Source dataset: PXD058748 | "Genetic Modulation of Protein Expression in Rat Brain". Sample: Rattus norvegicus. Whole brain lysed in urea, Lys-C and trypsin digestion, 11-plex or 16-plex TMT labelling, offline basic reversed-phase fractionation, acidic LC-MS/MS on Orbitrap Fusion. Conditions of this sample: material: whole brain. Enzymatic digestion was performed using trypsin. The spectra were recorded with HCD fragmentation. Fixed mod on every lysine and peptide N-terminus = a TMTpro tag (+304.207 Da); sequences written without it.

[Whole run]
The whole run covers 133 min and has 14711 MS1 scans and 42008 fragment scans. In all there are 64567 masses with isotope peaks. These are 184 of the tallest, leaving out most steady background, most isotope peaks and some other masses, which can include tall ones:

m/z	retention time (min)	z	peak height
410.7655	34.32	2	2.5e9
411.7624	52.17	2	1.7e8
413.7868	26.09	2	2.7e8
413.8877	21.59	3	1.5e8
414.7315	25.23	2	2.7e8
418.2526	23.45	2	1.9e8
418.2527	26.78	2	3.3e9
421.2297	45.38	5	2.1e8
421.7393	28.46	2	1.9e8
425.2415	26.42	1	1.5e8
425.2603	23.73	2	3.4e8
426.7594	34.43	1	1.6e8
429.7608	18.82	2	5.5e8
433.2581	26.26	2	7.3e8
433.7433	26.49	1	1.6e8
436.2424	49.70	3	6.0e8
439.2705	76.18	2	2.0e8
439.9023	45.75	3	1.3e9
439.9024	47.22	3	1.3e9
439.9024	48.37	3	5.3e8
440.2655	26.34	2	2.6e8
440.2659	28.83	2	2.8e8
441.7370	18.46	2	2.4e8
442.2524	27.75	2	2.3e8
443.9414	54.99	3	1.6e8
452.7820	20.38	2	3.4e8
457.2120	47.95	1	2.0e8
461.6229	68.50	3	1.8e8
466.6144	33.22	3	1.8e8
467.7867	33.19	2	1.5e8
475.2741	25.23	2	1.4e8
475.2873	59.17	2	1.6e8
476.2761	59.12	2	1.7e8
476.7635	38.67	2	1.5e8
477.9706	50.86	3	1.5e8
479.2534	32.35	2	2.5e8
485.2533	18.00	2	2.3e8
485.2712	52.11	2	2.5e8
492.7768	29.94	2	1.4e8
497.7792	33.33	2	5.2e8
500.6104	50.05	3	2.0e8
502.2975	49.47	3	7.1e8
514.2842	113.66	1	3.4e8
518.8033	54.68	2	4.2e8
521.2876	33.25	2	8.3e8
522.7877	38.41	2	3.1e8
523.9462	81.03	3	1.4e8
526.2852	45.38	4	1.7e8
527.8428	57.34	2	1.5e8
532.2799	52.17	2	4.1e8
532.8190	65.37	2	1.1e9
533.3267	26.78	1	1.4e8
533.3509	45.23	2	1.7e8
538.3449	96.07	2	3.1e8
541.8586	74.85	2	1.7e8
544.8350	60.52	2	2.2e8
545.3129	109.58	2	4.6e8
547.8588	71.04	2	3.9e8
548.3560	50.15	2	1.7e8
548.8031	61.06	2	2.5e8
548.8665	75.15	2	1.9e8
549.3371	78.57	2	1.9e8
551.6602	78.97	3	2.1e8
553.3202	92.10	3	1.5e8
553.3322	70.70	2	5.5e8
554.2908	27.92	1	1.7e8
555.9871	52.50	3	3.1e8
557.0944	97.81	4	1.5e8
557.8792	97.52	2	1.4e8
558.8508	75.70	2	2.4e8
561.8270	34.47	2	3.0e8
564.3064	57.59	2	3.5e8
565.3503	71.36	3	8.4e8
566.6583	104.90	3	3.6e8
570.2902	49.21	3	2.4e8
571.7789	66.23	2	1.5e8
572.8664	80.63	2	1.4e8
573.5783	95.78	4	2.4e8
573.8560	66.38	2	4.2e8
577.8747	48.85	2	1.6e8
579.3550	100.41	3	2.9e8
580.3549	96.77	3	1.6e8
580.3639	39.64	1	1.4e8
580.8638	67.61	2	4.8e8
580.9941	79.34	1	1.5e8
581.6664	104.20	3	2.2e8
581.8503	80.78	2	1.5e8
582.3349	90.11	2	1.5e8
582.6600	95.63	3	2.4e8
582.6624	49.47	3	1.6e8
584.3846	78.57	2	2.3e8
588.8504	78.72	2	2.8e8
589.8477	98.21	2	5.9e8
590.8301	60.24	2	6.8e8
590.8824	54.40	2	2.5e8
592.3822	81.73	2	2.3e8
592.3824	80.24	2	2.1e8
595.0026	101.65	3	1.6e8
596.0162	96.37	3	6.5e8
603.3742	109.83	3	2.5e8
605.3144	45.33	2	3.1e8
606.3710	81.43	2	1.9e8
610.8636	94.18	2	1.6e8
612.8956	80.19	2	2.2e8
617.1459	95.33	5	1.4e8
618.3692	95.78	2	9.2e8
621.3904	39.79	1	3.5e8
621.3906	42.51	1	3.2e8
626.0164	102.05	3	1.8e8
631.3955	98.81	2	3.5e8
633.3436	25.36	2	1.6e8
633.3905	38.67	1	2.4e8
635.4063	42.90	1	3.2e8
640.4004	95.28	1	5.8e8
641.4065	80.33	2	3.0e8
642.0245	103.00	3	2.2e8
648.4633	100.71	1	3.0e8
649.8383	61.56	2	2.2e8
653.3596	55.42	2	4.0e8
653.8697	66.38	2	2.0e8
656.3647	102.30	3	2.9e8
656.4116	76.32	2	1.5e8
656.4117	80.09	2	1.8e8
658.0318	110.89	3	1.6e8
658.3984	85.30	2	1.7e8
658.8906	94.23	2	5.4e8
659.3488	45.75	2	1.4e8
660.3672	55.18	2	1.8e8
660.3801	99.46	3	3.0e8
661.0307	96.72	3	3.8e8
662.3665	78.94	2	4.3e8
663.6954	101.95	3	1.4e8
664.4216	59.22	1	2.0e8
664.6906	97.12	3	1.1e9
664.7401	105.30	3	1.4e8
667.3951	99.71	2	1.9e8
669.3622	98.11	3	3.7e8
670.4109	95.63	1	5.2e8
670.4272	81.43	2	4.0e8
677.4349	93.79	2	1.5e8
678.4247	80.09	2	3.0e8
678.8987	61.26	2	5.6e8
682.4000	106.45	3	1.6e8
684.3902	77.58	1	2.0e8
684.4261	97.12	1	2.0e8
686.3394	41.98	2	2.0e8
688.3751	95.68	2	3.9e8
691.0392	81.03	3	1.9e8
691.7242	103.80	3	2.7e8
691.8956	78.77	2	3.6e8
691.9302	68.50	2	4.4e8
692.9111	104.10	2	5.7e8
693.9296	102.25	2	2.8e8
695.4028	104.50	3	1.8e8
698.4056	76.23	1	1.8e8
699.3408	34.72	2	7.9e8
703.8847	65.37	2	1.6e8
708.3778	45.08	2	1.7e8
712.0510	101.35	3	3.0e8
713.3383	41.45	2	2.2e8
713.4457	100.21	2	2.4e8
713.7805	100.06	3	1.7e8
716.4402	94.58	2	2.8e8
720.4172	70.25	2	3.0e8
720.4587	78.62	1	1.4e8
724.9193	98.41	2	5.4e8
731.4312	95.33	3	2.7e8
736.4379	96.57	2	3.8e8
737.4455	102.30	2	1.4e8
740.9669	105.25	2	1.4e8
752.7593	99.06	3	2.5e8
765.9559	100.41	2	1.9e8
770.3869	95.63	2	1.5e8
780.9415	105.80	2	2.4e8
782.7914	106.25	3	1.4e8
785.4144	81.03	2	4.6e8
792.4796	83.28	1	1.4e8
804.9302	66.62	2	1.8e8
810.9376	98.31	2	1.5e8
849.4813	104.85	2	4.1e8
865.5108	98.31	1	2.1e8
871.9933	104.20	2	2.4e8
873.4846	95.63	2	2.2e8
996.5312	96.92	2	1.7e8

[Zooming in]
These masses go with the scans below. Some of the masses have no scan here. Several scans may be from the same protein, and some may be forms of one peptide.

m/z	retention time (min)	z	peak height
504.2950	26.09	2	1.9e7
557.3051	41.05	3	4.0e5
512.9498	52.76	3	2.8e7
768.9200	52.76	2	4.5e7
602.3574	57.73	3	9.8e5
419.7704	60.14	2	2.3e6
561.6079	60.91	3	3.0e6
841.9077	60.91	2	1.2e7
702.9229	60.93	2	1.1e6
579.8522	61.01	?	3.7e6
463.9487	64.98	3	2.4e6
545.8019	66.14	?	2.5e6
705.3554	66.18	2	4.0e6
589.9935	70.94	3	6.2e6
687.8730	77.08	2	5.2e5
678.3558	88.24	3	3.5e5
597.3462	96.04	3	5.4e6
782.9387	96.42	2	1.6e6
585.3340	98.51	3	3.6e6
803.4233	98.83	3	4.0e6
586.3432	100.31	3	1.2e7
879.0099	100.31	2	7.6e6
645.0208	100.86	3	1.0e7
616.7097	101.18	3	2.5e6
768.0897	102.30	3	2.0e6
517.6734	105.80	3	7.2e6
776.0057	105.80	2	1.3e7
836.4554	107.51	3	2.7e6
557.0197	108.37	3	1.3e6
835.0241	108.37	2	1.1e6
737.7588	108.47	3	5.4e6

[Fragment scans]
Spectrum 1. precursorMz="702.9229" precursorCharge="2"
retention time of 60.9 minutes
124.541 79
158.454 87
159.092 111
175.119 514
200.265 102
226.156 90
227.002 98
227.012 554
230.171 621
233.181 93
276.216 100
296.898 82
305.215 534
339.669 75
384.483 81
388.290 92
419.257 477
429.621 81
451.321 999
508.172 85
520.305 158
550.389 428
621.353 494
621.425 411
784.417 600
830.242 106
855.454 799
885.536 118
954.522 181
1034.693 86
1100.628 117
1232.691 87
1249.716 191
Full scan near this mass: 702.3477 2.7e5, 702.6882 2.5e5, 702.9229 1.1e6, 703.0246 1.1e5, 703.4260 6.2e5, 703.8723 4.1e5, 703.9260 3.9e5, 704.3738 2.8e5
ID: NTTYAVK, almost certain, 98%
Marked peaks:
451.321	y1+
550.389	y2+
621.425	y3+
885.536	y5+
419.257	b1+
520.305	b2+
621.353	b3+
784.417	b4+
855.454	b5+
954.522	b6+
305.215	cleaved tag

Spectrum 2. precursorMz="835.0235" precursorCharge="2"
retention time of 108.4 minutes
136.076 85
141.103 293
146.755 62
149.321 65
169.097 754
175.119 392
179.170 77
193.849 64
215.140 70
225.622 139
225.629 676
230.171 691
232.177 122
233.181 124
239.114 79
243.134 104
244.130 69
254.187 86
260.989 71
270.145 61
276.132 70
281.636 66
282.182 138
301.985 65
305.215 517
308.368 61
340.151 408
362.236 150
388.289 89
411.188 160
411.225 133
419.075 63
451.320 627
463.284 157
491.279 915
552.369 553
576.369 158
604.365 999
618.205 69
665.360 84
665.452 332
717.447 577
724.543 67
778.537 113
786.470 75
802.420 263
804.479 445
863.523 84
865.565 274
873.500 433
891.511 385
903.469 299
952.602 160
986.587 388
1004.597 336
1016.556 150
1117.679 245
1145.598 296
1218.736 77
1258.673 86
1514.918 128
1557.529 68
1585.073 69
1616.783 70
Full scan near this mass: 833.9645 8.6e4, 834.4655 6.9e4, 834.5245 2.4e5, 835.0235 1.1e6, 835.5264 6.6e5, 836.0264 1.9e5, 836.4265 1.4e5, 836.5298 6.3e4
ID: GELLSSLLTK, almost certain, 99%
Marked peaks:
451.320	y1+
552.369	y2+
665.452	y3+
778.537	y4+
865.565	y5+
952.602	y6+
362.236	b1+
491.279	b2+
604.365	b3+
717.447	b4+
804.479	b5+
891.511	b6+
1004.597	b7+
1117.679	b8+
1218.736	b9+
786.470	b5-H2O+
873.500	b6-H2O+
986.587	b7-H2O+
463.284	a2+
576.369	a3+
863.523	a6+
215.140	LT internal
243.134	EL internal
305.215	cleaved tag

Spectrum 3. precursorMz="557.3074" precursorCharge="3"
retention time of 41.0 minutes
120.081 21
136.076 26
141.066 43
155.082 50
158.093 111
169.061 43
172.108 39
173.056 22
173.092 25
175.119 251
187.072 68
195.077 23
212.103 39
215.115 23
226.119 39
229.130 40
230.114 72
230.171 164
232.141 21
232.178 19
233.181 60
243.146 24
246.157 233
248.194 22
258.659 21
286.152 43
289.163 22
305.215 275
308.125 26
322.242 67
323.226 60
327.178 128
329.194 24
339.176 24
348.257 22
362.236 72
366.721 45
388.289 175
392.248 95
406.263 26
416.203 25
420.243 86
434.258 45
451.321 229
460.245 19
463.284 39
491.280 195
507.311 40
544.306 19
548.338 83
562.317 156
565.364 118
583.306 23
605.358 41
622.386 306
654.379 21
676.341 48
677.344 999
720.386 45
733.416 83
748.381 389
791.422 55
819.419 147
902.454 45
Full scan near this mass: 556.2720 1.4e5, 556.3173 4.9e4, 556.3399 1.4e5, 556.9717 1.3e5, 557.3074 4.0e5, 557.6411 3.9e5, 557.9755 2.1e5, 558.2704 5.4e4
ID: GEADAATQGNK, almost certain, 99%
Marked peaks:
451.321	y1+
565.364	y2+
622.386	y3+
362.236	b1+
491.280	b2+
562.317	b3+
677.344	b4+
748.381	b5+
819.419	b6+
548.338	y2-NH3+
605.358	y3-NH3+
733.416	y4-NH3+
544.306	b3-H2O+
902.454	b7-H2O+
463.284	a2+
720.386	a5+
791.422	a6+
155.082	AT-H2O internal
173.092	AT internal
187.072	AD internal
212.103	TQ-H2O internal
230.114	TQ internal
305.215	cleaved tag

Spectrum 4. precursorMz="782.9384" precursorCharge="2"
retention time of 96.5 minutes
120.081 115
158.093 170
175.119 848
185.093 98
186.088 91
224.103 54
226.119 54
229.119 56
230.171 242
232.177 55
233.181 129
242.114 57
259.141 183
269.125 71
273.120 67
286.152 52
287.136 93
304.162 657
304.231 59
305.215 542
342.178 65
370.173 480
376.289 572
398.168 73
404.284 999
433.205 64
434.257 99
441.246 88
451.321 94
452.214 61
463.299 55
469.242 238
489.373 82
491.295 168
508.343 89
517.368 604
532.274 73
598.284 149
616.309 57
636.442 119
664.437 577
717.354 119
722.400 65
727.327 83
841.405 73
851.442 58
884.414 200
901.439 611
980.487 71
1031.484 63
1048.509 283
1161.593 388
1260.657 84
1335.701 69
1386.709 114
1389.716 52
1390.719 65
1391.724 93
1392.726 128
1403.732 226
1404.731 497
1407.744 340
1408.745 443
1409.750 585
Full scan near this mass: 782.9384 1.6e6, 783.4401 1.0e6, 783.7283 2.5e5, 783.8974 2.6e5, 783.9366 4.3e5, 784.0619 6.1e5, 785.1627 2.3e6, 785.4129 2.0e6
ID: VLFPSGQVEER, almost certain, 99%
Marked peaks:
175.119	y1+
304.162	y2+
433.205	y3+
532.274	y4+
717.354	y6+
901.439	y8+
1048.509	y9+
1161.593	y10+
404.284	b1+
517.368	b2+
664.437	b3+
158.093	y1-NH3+
286.152	y2-H2O+
287.136	y2-NH3+
884.414	y8-NH3+
1031.484	y9-NH3+
376.289	a1+
489.373	a2+
636.442	a3+
185.093	PS internal
186.088	GQ internal
224.103	PSG-H2O internal
229.119	VE internal
242.114	PSG internal
273.120	SGQ internal
370.173	PSGQ internal
469.242	PSGQV internal
598.284	PSGQVE internal
120.081	imm F
305.215	cleaved tag

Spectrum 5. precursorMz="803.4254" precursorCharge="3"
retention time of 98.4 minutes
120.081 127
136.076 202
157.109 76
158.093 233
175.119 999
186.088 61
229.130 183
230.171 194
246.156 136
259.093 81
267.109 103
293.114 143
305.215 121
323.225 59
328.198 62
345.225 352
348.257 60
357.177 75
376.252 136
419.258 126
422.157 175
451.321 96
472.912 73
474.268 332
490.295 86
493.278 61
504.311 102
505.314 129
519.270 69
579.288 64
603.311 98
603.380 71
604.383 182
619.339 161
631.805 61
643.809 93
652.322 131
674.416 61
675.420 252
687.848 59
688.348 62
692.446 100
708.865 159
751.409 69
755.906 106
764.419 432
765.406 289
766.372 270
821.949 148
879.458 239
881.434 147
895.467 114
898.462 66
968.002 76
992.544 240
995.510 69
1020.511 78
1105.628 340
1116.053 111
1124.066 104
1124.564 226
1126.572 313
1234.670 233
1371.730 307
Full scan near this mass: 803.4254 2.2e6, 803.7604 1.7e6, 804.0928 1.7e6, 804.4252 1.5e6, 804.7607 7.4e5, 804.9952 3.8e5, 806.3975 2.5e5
ID: NAEFDRHELLIYEEVAR, almost certain, 99%
Marked peaks:
175.119	y1+
246.156	y2+
345.225	y3+
474.268	y4+
603.311	y5+
766.372	y6+
879.458	y7+
992.544	y8+
1105.628	y9+
1234.670	y10+
1371.730	y11+
764.419	y12++
895.467	y14++
995.510	y16++
419.258	b1+
490.295	b2+
619.339	b3+
881.434	b5+
519.270	b6++
652.322	b8++
708.865	b9++
765.406	b10++
821.949	b11++
968.002	b13++
157.109	y1-H2O+
158.093	y1-NH3+
229.130	y2-NH3+
328.198	y3-NH3+
755.906	y12-NH3++
1020.511	b6-NH3+
579.288	b7-NH3++
643.809	b8-NH3++
259.093	EE internal
267.109	HE internal
293.114	YE internal
422.157	YEE internal
493.278	HELL internal
120.081	imm F
136.076	imm Y
305.215	cleaved tag

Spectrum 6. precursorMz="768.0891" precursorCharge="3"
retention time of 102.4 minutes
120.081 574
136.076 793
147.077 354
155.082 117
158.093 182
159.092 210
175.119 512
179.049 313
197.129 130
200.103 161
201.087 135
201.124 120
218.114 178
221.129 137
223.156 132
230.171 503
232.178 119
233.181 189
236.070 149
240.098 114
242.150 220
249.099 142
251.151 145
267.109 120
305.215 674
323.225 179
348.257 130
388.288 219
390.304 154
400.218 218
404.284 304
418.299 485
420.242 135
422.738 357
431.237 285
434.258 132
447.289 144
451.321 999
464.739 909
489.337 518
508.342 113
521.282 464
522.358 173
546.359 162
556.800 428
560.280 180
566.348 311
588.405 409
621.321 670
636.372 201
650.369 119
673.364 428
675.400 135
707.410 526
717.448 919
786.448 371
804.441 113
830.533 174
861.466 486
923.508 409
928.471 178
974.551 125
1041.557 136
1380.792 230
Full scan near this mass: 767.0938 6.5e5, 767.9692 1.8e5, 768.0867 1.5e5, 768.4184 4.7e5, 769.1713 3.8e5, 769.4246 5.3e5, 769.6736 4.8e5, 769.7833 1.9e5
ID: LAVEISGNYQHLLEQQR, almost certain, 99%
Marked peaks:
175.119	y1+
431.237	y3+
560.280	y4+
673.364	y5+
786.448	y6+
923.508	y7+
418.299	b1+
489.337	b2+
588.405	b3+
717.448	b4+
830.533	b5+
158.093	y1-NH3+
390.304	a1+
136.076	imm Y
305.215	cleaved tag

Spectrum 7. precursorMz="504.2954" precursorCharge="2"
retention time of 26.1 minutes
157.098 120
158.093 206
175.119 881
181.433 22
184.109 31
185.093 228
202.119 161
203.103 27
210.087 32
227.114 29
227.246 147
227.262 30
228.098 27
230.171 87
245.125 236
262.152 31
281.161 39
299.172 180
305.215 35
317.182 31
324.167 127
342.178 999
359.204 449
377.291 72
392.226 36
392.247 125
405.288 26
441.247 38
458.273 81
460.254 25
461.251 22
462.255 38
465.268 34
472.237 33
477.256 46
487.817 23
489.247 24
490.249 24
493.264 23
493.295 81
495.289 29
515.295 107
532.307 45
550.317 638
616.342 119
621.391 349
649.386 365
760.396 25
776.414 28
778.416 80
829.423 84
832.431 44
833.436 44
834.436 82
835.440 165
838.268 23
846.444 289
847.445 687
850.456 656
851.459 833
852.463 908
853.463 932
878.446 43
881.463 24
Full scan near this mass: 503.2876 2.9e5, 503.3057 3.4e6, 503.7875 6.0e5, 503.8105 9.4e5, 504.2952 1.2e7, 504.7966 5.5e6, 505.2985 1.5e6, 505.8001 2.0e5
ID: STGVPSR, almost certain, 99%
Marked peaks:
175.119	y1+
262.152	y2+
359.204	y3+
458.273	y4+
515.295	y5+
616.342	y6+
392.247	b1+
493.295	b2+
550.317	b3+
649.386	b4+
158.093	y1-NH3+
245.125	y2-NH3+
342.178	y3-NH3+
441.247	y4-NH3+
532.307	b3-H2O+
621.391	a4+
495.289	precursor-H2O++
305.215	cleaved tag

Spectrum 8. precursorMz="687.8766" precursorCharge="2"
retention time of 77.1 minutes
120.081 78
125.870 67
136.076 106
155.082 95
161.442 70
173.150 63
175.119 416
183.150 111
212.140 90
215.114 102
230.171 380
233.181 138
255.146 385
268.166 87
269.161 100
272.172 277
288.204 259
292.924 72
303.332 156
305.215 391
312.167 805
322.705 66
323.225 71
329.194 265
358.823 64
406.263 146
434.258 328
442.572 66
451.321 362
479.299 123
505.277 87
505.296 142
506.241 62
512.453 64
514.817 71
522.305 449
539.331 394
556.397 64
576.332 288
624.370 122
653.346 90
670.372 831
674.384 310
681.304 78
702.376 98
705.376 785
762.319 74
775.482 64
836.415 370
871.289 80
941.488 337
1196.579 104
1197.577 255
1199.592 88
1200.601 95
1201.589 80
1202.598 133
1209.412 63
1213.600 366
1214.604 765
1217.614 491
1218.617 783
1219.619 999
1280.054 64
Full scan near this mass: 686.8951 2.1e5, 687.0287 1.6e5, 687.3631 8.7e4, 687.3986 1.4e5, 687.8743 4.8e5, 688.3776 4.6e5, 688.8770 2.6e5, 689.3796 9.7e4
ID: EAAEMPLGPR, almost certain, 99%
Marked peaks:
175.119	y1+
272.172	y2+
329.194	y3+
539.331	y5+
670.372	y6+
941.488	y9+
434.258	b1+
505.296	b2+
576.332	b3+
705.376	b4+
836.415	b5+
255.146	y2-NH3+
312.167	y3-NH3+
522.305	y5-NH3+
653.346	y6-NH3+
406.263	a1+
155.082	GP internal
268.166	PLG internal
305.215	cleaved tag

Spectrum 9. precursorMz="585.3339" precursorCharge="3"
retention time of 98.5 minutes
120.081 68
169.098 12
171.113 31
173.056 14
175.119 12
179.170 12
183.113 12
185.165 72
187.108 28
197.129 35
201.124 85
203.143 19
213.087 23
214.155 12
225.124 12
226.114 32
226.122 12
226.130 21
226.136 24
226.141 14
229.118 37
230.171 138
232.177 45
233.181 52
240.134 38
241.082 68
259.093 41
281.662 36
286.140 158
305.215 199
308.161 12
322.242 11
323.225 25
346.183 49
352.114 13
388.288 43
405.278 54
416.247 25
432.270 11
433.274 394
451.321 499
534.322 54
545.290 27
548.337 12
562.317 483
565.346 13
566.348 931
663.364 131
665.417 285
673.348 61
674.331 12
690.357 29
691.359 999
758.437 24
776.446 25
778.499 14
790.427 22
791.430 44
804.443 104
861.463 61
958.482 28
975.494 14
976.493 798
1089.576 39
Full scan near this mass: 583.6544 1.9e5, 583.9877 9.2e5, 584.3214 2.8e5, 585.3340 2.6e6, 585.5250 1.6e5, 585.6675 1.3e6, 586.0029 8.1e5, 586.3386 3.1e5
ID: QEELGDLVDK, almost certain, 99%
Marked peaks:
451.321	y1+
566.348	y2+
665.417	y3+
778.499	y4+
433.274	b1+
562.317	b2+
691.359	b3+
804.443	b4+
861.463	b5+
976.493	b6+
1089.576	b7+
548.337	y2-H2O+
545.290	b2-NH3+
673.348	b3-H2O+
674.331	b3-NH3+
958.482	b6-H2O+
405.278	a1+
534.322	a2+
663.364	a3+
776.446	a4+
171.113	LG internal
173.056	GD internal
201.124	DL-CO internal
229.118	DL internal
241.082	EE-H2O internal
259.093	EE internal
286.140	LGD internal
305.215	cleaved tag

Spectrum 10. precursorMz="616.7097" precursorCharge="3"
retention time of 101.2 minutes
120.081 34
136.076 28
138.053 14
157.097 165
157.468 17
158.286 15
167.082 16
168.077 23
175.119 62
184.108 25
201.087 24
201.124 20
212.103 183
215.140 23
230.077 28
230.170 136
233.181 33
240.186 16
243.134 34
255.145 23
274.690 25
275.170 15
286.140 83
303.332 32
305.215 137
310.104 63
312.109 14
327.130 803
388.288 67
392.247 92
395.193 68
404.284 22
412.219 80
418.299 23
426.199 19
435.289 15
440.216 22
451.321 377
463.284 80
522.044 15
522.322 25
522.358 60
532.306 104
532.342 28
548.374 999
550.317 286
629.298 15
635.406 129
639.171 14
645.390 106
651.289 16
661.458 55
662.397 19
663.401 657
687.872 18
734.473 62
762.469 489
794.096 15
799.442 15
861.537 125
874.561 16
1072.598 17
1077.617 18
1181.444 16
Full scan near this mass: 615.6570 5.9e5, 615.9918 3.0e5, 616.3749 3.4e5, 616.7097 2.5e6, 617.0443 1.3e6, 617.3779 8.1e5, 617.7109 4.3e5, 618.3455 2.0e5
ID: SASLVVPNDIPK, almost certain, 99%
Marked peaks:
451.321	y1+
548.374	y2+
274.690	y2++
661.458	y3+
392.247	b1+
463.284	b2+
550.317	b3+
663.401	b4+
762.469	b5+
861.537	b6+
532.306	b3-H2O+
645.390	b4-H2O+
435.289	a2+
522.322	a3+
635.406	a4+
734.473	a5+
184.108	PN-CO internal
201.124	SL internal
212.103	PN internal
230.077	ND internal
327.130	PND internal
426.199	VPND internal
440.216	PNDI internal
305.215	cleaved tag

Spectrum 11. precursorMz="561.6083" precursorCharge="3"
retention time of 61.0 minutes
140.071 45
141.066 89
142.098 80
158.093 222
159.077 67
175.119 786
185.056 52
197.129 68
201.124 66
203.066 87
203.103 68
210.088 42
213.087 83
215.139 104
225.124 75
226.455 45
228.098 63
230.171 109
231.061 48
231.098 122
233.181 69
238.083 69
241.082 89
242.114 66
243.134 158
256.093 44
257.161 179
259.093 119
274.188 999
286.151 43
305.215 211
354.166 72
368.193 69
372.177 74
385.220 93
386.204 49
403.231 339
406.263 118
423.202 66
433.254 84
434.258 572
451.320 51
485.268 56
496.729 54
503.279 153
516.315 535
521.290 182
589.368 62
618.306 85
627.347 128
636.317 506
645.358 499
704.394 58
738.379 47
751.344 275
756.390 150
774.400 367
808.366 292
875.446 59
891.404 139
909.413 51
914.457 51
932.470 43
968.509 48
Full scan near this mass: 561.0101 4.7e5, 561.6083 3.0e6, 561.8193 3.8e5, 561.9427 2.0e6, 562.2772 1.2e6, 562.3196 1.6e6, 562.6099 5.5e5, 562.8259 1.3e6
ID: ESDDGTEELEVR, almost certain, 99%
Marked peaks:
175.119	y1+
274.188	y2+
403.231	y3+
516.315	y4+
645.358	y5+
774.400	y6+
875.446	y7+
932.470	y8+
434.258	b1+
521.290	b2+
636.317	b3+
751.344	b4+
808.366	b5+
909.413	b6+
158.093	y1-NH3+
257.161	y2-NH3+
385.220	y3-H2O+
386.204	y3-NH3+
627.347	y5-H2O+
756.390	y6-H2O+
914.457	y8-H2O+
503.279	b2-H2O+
618.306	b3-H2O+
891.404	b6-H2O+
406.263	a1+
141.066	GT-H2O internal
159.077	GT internal
185.056	SD-H2O internal
203.066	SD internal
203.103	TE-CO internal
213.087	TE-H2O internal
215.139	EL-CO internal
225.124	EL-H2O internal
231.061	DD internal
231.098	TE internal
241.082	EE-H2O internal
243.134	EL internal
259.093	EE internal
354.166	EEL-H2O internal
372.177	EEL internal
305.215	cleaved tag

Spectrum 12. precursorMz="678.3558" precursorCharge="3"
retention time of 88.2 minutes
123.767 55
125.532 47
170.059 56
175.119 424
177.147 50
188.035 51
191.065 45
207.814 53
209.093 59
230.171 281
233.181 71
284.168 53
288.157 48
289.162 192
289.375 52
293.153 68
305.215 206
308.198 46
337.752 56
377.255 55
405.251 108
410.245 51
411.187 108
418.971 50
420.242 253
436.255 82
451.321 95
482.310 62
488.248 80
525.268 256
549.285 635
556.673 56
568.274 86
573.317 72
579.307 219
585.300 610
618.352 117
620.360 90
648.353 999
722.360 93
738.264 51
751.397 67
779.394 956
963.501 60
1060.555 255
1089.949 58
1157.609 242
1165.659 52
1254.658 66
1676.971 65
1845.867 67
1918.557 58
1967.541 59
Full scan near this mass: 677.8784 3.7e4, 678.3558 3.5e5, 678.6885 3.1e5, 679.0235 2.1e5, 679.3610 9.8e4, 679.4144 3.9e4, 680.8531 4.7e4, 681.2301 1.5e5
ID: DEVMPPPLQHPPTDR, almost certain, 99%
Marked peaks:
175.119	y1+
488.248	y4+
585.300	y5+
293.153	y5++
722.360	y6+
963.501	y8+
1060.555	y9+
1157.609	y10+
579.307	y10++
1254.658	y11+
420.242	b1+
549.285	b2+
648.353	b3+
779.394	b4+
568.274	y5-NH3+
620.360	a3+
751.397	a4+
308.198	PPL internal
405.251	PPPL internal
411.187	PPTD internal
436.255	PPLQ internal
573.317	PPLQH internal
305.215	cleaved tag

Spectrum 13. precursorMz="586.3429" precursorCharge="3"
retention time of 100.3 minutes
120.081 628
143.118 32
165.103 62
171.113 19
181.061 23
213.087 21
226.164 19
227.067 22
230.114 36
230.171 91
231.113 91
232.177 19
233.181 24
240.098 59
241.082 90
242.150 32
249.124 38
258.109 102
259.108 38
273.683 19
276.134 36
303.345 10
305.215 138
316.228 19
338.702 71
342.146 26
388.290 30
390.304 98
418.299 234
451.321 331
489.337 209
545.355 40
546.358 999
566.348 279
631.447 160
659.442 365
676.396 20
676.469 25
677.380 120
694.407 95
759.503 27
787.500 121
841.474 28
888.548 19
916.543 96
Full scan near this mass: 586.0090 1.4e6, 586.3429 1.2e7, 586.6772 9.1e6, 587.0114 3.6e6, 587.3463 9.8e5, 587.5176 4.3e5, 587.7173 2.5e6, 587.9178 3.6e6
ID: LAGIQEFQDK, almost certain, 99%
Marked peaks:
451.321	y1+
226.164	y1++
566.348	y2+
694.407	y3+
841.474	y4+
418.299	b1+
489.337	b2+
546.358	b3+
659.442	b4+
787.500	b5+
916.543	b6+
676.396	y3-H2O+
677.380	y3-NH3+
338.702	y3-H2O++
390.304	a1+
631.447	a4+
759.503	a5+
888.548	a6+
143.118	GI-CO internal
171.113	GI internal
230.114	QE-CO internal
240.098	QE-H2O internal
242.150	IQ internal
258.109	QE internal
276.134	FQ internal
120.081	imm F
305.215	cleaved tag

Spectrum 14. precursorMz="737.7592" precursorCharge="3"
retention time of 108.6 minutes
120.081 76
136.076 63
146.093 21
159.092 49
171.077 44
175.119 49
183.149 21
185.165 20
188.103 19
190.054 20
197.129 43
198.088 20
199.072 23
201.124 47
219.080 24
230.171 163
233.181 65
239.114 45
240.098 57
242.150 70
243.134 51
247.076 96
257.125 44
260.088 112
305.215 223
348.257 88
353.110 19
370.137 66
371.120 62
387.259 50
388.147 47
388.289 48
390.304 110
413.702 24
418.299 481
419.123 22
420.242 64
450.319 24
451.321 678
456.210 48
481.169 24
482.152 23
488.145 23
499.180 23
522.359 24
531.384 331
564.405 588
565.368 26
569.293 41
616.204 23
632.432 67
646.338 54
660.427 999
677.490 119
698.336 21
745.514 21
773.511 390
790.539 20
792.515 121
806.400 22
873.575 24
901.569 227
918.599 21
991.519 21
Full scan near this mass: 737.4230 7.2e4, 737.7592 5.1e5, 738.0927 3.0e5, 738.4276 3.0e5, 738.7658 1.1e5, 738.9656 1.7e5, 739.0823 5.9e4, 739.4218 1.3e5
ID: ILELQQSGDMDILK, almost certain, 99%
Marked peaks:
451.321	y1+
564.405	y2+
677.490	y3+
792.515	y4+
418.299	b1+
531.384	b2+
660.427	b3+
773.511	b4+
901.569	b5+
390.304	a1+
632.432	a3+
745.514	a4+
873.575	a5+
219.080	DM-CO internal
242.150	LQ internal
243.134	LE internal
247.076	DM internal
257.125	QQ internal
260.088	SGD internal
388.147	QSGD internal
419.123	GDMD internal
305.215	cleaved tag

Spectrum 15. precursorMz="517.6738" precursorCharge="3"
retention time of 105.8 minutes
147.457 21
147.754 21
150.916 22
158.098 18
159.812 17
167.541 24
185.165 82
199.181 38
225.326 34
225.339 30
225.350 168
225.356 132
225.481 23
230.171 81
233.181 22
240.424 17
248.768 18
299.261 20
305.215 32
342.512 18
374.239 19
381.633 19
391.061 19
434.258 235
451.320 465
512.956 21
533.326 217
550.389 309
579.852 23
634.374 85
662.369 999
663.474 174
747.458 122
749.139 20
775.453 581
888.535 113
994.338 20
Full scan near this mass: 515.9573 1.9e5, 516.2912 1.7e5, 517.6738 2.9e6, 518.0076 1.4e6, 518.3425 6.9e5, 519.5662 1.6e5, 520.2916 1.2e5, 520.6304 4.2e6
ID: EVELILVK, almost certain, 99%
Marked peaks:
451.320	y1+
550.389	y2+
663.474	y3+
434.258	b1+
533.326	b2+
662.369	b3+
775.453	b4+
888.535	b5+
634.374	a3+
747.458	a4+
305.215	cleaved tag

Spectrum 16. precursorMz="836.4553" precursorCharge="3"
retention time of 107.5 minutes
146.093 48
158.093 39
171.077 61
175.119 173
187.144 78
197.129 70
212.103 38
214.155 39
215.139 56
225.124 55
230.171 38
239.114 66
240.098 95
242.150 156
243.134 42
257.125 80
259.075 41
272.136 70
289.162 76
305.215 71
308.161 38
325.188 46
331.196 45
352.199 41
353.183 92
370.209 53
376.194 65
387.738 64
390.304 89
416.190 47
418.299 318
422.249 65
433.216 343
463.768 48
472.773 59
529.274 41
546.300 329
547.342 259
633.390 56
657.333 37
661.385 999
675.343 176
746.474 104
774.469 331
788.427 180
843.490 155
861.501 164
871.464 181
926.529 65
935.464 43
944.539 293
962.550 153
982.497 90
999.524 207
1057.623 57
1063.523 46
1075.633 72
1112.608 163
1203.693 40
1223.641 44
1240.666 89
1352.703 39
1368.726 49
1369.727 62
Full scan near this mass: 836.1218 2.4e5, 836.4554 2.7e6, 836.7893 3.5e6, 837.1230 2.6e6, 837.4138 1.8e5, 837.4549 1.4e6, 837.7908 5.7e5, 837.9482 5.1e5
ID: IENISTLQQLQM[+15.9949]LELGSNR, almost certain, 99%
Marked peaks:
175.119	y1+
289.162	y2+
376.194	y3+
433.216	y4+
546.300	y5+
675.343	y6+
788.427	y7+
935.464	y8+
1063.523	y9+
418.299	b1+
547.342	b2+
661.385	b3+
774.469	b4+
861.501	b5+
962.550	b6+
1075.633	b7+
1203.693	b8+
158.093	y1-NH3+
272.136	y2-NH3+
416.190	y4-NH3+
529.274	y5-NH3+
657.333	y6-H2O+
871.464	y8-CH4SO+
999.524	y9-CH4SO+
1112.608	y10-CH4SO+
1240.666	y11-CH4SO+
1368.726	y12-CH4SO+
843.490	b5-H2O+
944.539	b6-H2O+
1057.623	b7-H2O+
390.304	a1+
633.390	a3+
746.474	a4+
187.144	TL-CO internal
197.129	TL-H2O internal
214.155	LQ-CO internal
215.139	TL internal
225.124	LE-H2O internal
242.150	LQ internal
243.134	LE internal
257.125	QQ internal
370.209	LQQ internal
305.215	cleaved tag
1369.727	y12-CH4SO+ isotope

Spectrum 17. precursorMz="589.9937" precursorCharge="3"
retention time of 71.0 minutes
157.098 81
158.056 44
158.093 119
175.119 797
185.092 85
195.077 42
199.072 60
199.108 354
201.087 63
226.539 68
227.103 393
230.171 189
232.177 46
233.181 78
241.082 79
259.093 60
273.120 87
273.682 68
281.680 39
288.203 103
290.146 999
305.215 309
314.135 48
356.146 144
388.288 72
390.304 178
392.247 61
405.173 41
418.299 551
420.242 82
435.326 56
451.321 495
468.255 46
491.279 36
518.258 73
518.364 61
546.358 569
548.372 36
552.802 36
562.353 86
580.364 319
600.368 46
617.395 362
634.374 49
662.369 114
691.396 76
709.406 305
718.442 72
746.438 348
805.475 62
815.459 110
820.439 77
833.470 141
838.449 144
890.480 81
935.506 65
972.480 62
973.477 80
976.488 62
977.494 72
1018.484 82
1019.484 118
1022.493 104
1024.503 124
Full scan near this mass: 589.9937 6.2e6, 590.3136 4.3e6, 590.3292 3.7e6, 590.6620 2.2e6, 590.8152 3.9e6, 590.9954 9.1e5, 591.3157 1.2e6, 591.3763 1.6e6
ID: LQAESPEEEK, almost certain, 99%
Marked peaks:
451.321	y1+
580.364	y2+
709.406	y3+
838.449	y4+
935.506	y5+
468.255	y5++
418.299	b1+
546.358	b2+
617.395	b3+
746.438	b4+
833.470	b5+
562.353	y2-H2O+
281.680	y2-H2O++
691.396	y3-H2O+
820.439	y4-H2O+
600.368	b3-NH3+
815.459	b5-H2O+
390.304	a1+
518.364	a2+
718.442	a4+
805.475	a5+
157.098	SP-CO internal
185.092	SP internal
199.108	PE-CO internal
201.087	AE internal
227.103	PE internal
241.082	EE-H2O internal
259.093	EE internal
314.135	ESP internal
356.146	PEE internal
305.215	cleaved tag

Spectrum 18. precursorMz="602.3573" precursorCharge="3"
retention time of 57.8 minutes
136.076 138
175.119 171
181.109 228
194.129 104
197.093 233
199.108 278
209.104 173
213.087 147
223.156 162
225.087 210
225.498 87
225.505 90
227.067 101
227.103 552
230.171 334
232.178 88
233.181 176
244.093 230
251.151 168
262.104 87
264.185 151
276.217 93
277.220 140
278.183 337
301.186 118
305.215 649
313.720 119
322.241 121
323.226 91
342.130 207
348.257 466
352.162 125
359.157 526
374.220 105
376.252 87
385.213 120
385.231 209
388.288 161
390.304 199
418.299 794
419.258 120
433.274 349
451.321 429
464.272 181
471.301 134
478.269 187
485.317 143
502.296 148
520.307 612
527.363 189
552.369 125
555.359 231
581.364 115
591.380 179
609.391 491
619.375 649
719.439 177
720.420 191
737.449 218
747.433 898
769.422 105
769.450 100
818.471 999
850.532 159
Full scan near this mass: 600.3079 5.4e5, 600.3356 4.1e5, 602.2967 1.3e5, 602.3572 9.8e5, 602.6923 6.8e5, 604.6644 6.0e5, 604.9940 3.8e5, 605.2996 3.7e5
ID: QSVQAHLQGTK, almost certain, 99%
Marked peaks:
451.321	y1+
552.369	y2+
609.391	y3+
737.449	y4+
850.532	y5+
433.274	b1+
520.307	b2+
619.375	b3+
747.433	b4+
818.471	b5+
478.269	b6++
719.439	y4-H2O+
720.420	y4-NH3+
502.296	b2-H2O+
591.380	a3+
305.215	cleaved tag

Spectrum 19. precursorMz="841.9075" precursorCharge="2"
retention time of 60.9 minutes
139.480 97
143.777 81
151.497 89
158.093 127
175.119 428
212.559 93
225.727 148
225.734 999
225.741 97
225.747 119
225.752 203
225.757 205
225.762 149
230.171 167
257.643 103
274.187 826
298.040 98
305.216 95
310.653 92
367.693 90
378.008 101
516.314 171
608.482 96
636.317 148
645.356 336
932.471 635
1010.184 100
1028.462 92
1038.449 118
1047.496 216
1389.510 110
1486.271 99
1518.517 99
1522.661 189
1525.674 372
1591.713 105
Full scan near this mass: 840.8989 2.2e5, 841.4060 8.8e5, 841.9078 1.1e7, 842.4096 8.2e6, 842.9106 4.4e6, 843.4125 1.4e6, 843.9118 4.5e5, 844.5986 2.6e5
Same neutral mass as scan 11, at another charge and at about the same time. Recurring here: scan 11's b3+, y1+, y2+, y4+, y5+ and y8+.
ID: ESDDGTEELEVR, almost certain, 99%
Marked peaks:
175.119	y1+
274.187	y2+
516.314	y4+
645.356	y5+
932.471	y8+
1047.496	y9+
636.317	b3+
1038.449	b7+
158.093	y1-NH3+
305.216	cleaved tag

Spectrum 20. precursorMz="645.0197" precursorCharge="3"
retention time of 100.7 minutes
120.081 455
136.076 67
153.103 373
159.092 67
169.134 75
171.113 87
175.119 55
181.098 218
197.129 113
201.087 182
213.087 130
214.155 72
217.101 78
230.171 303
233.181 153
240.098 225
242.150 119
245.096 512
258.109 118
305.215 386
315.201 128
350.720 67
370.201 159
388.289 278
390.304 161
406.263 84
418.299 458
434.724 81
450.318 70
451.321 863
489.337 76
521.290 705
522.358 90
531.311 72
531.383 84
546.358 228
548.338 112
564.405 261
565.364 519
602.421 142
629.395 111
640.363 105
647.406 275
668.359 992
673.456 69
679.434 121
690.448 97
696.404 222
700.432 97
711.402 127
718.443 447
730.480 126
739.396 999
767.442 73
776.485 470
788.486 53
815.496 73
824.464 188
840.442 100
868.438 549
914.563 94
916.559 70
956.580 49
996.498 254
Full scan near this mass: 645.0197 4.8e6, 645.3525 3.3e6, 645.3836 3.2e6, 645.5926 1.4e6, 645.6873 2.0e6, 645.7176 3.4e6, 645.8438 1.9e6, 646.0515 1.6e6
ID: TDFAEQLGAMNK, almost certain, 99%
Marked peaks:
451.321	y1+
565.364	y2+
696.404	y3+
767.442	y4+
824.464	y5+
406.263	b1+
521.290	b2+
668.359	b3+
739.396	b4+
868.438	b5+
996.498	b6+
548.338	y2-NH3+
640.363	a3+
711.402	a4+
840.442	a5+
171.113	LG internal
201.087	AE internal
214.155	QL-CO internal
240.098	EQ-H2O internal
242.150	QL internal
258.109	EQ internal
120.081	imm F
305.215	cleaved tag
Another precursor seems to contribute: LQTAPVPM[+15.9949]PDLK/3 at m/z 645.38, with b2+ 546.358, y2+ 564.405, b3+ 647.406, y3+ 679.434, b4+ 718.443, y4+ 776.485, b5+ 815.496, b6+ 914.563

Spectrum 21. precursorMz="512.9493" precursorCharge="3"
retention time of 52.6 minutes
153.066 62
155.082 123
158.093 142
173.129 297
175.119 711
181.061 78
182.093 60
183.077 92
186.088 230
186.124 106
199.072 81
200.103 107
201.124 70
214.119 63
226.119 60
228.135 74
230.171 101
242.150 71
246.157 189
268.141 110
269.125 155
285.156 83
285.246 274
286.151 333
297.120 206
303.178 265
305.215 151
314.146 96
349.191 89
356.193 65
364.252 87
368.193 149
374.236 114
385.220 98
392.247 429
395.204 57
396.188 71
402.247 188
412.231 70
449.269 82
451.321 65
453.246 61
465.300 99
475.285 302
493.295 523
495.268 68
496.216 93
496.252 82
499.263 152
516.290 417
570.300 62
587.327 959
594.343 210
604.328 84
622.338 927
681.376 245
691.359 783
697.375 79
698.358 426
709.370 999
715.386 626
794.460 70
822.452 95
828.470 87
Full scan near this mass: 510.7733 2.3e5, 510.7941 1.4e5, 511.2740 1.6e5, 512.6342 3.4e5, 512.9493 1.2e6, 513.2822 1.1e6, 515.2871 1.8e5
ID: STESLQANVQR, almost certain, 99%
Marked peaks:
175.119	y1+
303.178	y2+
402.247	y3+
516.290	y4+
587.327	y5+
715.386	y6+
828.470	y7+
392.247	b1+
493.295	b2+
622.338	b3+
709.370	b4+
822.452	b5+
158.093	y1-NH3+
286.151	y2-NH3+
385.220	y3-NH3+
499.263	y4-NH3+
570.300	y5-NH3+
698.358	y6-NH3+
475.285	b2-H2O+
604.328	b3-H2O+
691.359	b4-H2O+
364.252	a1+
465.300	a2+
594.343	a3+
681.376	a4+
794.460	a5+
173.129	SL-CO internal
186.088	AN internal
186.124	NV-CO internal
200.103	QA internal
201.124	SL internal
214.119	NV internal
228.135	VQ internal
242.150	LQ internal
285.156	ANV internal
314.146	QAN internal
305.215	cleaved tag

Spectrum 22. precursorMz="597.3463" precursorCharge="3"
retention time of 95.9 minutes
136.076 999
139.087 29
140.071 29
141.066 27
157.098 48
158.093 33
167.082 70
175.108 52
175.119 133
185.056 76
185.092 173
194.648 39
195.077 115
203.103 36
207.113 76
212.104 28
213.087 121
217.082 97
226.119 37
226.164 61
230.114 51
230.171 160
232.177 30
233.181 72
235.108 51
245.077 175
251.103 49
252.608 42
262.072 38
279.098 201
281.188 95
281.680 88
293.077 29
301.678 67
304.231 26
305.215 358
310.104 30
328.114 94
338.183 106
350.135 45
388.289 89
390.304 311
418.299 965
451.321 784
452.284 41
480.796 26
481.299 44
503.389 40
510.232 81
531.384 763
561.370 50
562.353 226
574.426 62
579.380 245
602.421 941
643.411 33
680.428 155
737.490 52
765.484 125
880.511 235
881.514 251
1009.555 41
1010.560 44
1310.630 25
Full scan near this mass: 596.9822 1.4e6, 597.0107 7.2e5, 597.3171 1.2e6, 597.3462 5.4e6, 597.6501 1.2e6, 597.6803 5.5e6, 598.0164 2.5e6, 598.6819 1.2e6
ID: ILAYDETTQK, almost certain, 99%
Marked peaks:
451.321	y1+
226.164	y1++
579.380	y2+
680.428	y3+
418.299	b1+
531.384	b2+
602.421	b3+
765.484	b4+
880.511	b5+
1009.555	b6+
561.370	y2-H2O+
562.353	y2-NH3+
281.680	y2-NH3++
390.304	a1+
503.389	a2+
574.426	a3+
737.490	a4+
175.108	TT-CO internal
185.092	TT-H2O internal
203.103	TT internal
207.113	AY-CO internal
212.104	TQ-H2O internal
217.082	DE-CO internal
230.114	TQ internal
235.108	AY internal
245.077	DE internal
251.103	YD-CO internal
279.098	YD internal
350.135	AYD internal
136.076	imm Y
305.215	cleaved tag
881.514	b5+ isotope
1010.560	b6+ isotope

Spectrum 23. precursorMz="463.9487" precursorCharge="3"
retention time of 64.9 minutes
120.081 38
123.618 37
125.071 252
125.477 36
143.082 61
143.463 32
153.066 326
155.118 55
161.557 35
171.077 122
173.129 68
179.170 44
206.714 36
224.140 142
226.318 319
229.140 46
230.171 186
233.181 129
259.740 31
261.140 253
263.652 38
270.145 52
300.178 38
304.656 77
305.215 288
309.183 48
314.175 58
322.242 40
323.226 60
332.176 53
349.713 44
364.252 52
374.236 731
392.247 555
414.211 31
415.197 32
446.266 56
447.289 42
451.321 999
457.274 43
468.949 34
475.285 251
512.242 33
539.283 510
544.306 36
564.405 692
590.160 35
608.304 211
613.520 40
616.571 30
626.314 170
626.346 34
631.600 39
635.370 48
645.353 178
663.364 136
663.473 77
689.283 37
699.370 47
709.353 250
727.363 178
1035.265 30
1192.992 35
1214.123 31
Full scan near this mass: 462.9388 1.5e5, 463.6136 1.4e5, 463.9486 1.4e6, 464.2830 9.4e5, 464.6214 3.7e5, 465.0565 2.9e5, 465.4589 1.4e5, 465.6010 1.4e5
ID: SM[+15.9949]STVIK, about even, 50%; or SM[+15.9949]STVLK, about even, 50%
Marked peaks (best match):
451.321	y1+
564.405	y2+
663.473	y3+
392.247	b1+
539.283	b2+
626.314	b3+
727.363	b4+
475.285	b2-CH4SO+
608.304	b3-H2O+
663.364	b4-CH4SO+
709.353	b4-H2O+
364.252	a1+
699.370	a4+
305.215	cleaved tag

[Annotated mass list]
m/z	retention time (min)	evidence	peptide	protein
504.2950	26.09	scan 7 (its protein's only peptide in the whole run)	STGVPSR	Ptbp1 (rests on one peptide)
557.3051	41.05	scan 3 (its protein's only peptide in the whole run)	GEADAATQGNK	Rfx5 (rests on one peptide)
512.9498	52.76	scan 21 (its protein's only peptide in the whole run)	STESLQANVQR	Rpl13 (rests on one peptide)
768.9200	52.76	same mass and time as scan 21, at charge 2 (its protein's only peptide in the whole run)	STESLQANVQR	Rpl13 (rests on one peptide)
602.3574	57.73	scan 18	QSVQAHLQGTK	Syne1
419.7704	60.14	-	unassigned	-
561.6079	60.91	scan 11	ESDDGTEELEVR	Gphn
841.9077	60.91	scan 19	ESDDGTEELEVR	Gphn
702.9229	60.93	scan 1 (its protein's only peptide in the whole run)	NTTYAVK	Irak1 (rests on one peptide)
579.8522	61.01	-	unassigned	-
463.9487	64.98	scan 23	SM[+15.9949]STVIK (I or L uncertain)	Atp2b1 (or a close relative)
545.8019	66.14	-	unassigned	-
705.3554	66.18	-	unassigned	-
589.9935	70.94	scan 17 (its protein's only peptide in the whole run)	LQAESPEEEK	Kif21b (rests on one peptide)
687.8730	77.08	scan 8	EAAEMPLGPR	Syne1
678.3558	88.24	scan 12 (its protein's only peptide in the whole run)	DEVMPPPLQHPPTDR	Strip1 (rests on one peptide)
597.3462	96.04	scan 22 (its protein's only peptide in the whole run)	ILAYDETTQK	Dpp10 (rests on one peptide)
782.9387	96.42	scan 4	VLFPSGQVEER	Mrm3
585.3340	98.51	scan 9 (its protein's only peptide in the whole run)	QEELGDLVDK	Hip1 (rests on one peptide)
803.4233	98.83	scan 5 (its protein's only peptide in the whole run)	NAEFDRHELLIYEEVAR	Mpp2 (rests on one peptide)
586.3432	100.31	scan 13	LAGIQEFQDK	Synj1
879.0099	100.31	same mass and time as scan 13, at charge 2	LAGIQEFQDK	Synj1
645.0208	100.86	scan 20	TDFAEQLGAMNK	Syne1
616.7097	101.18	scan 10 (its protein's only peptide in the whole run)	SASLVVPNDIPK	Fryl (rests on one peptide)
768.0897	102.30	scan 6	LAVEISGNYQHLLEQQR	Syne1
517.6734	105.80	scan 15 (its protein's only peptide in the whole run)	EVELILVK	Slc6a3 (rests on one peptide)
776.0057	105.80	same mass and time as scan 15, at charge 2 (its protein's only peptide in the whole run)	EVELILVK	Slc6a3 (rests on one peptide)
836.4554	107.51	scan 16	IENISTLQQLQM[+15.9949]LELGSNR	Ppp1r7
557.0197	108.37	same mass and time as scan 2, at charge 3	GELLSSLLTK	Syne1
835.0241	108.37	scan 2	GELLSSLLTK	Syne1
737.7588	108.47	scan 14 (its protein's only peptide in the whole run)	ILELQQSGDMDILK	Grid2 (rests on one peptide)

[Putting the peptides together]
- Scans 2, 6, 8, 18 and 20: 5 peptides of Spectrin repeat containing nuclear envelope protein 1 (Syne1, A0ABK0LEP2). These scans cover residues 1390-1399, 3116-3125, 3992-4002, 6993-7004 and 7482-7498 of its 8820 residues.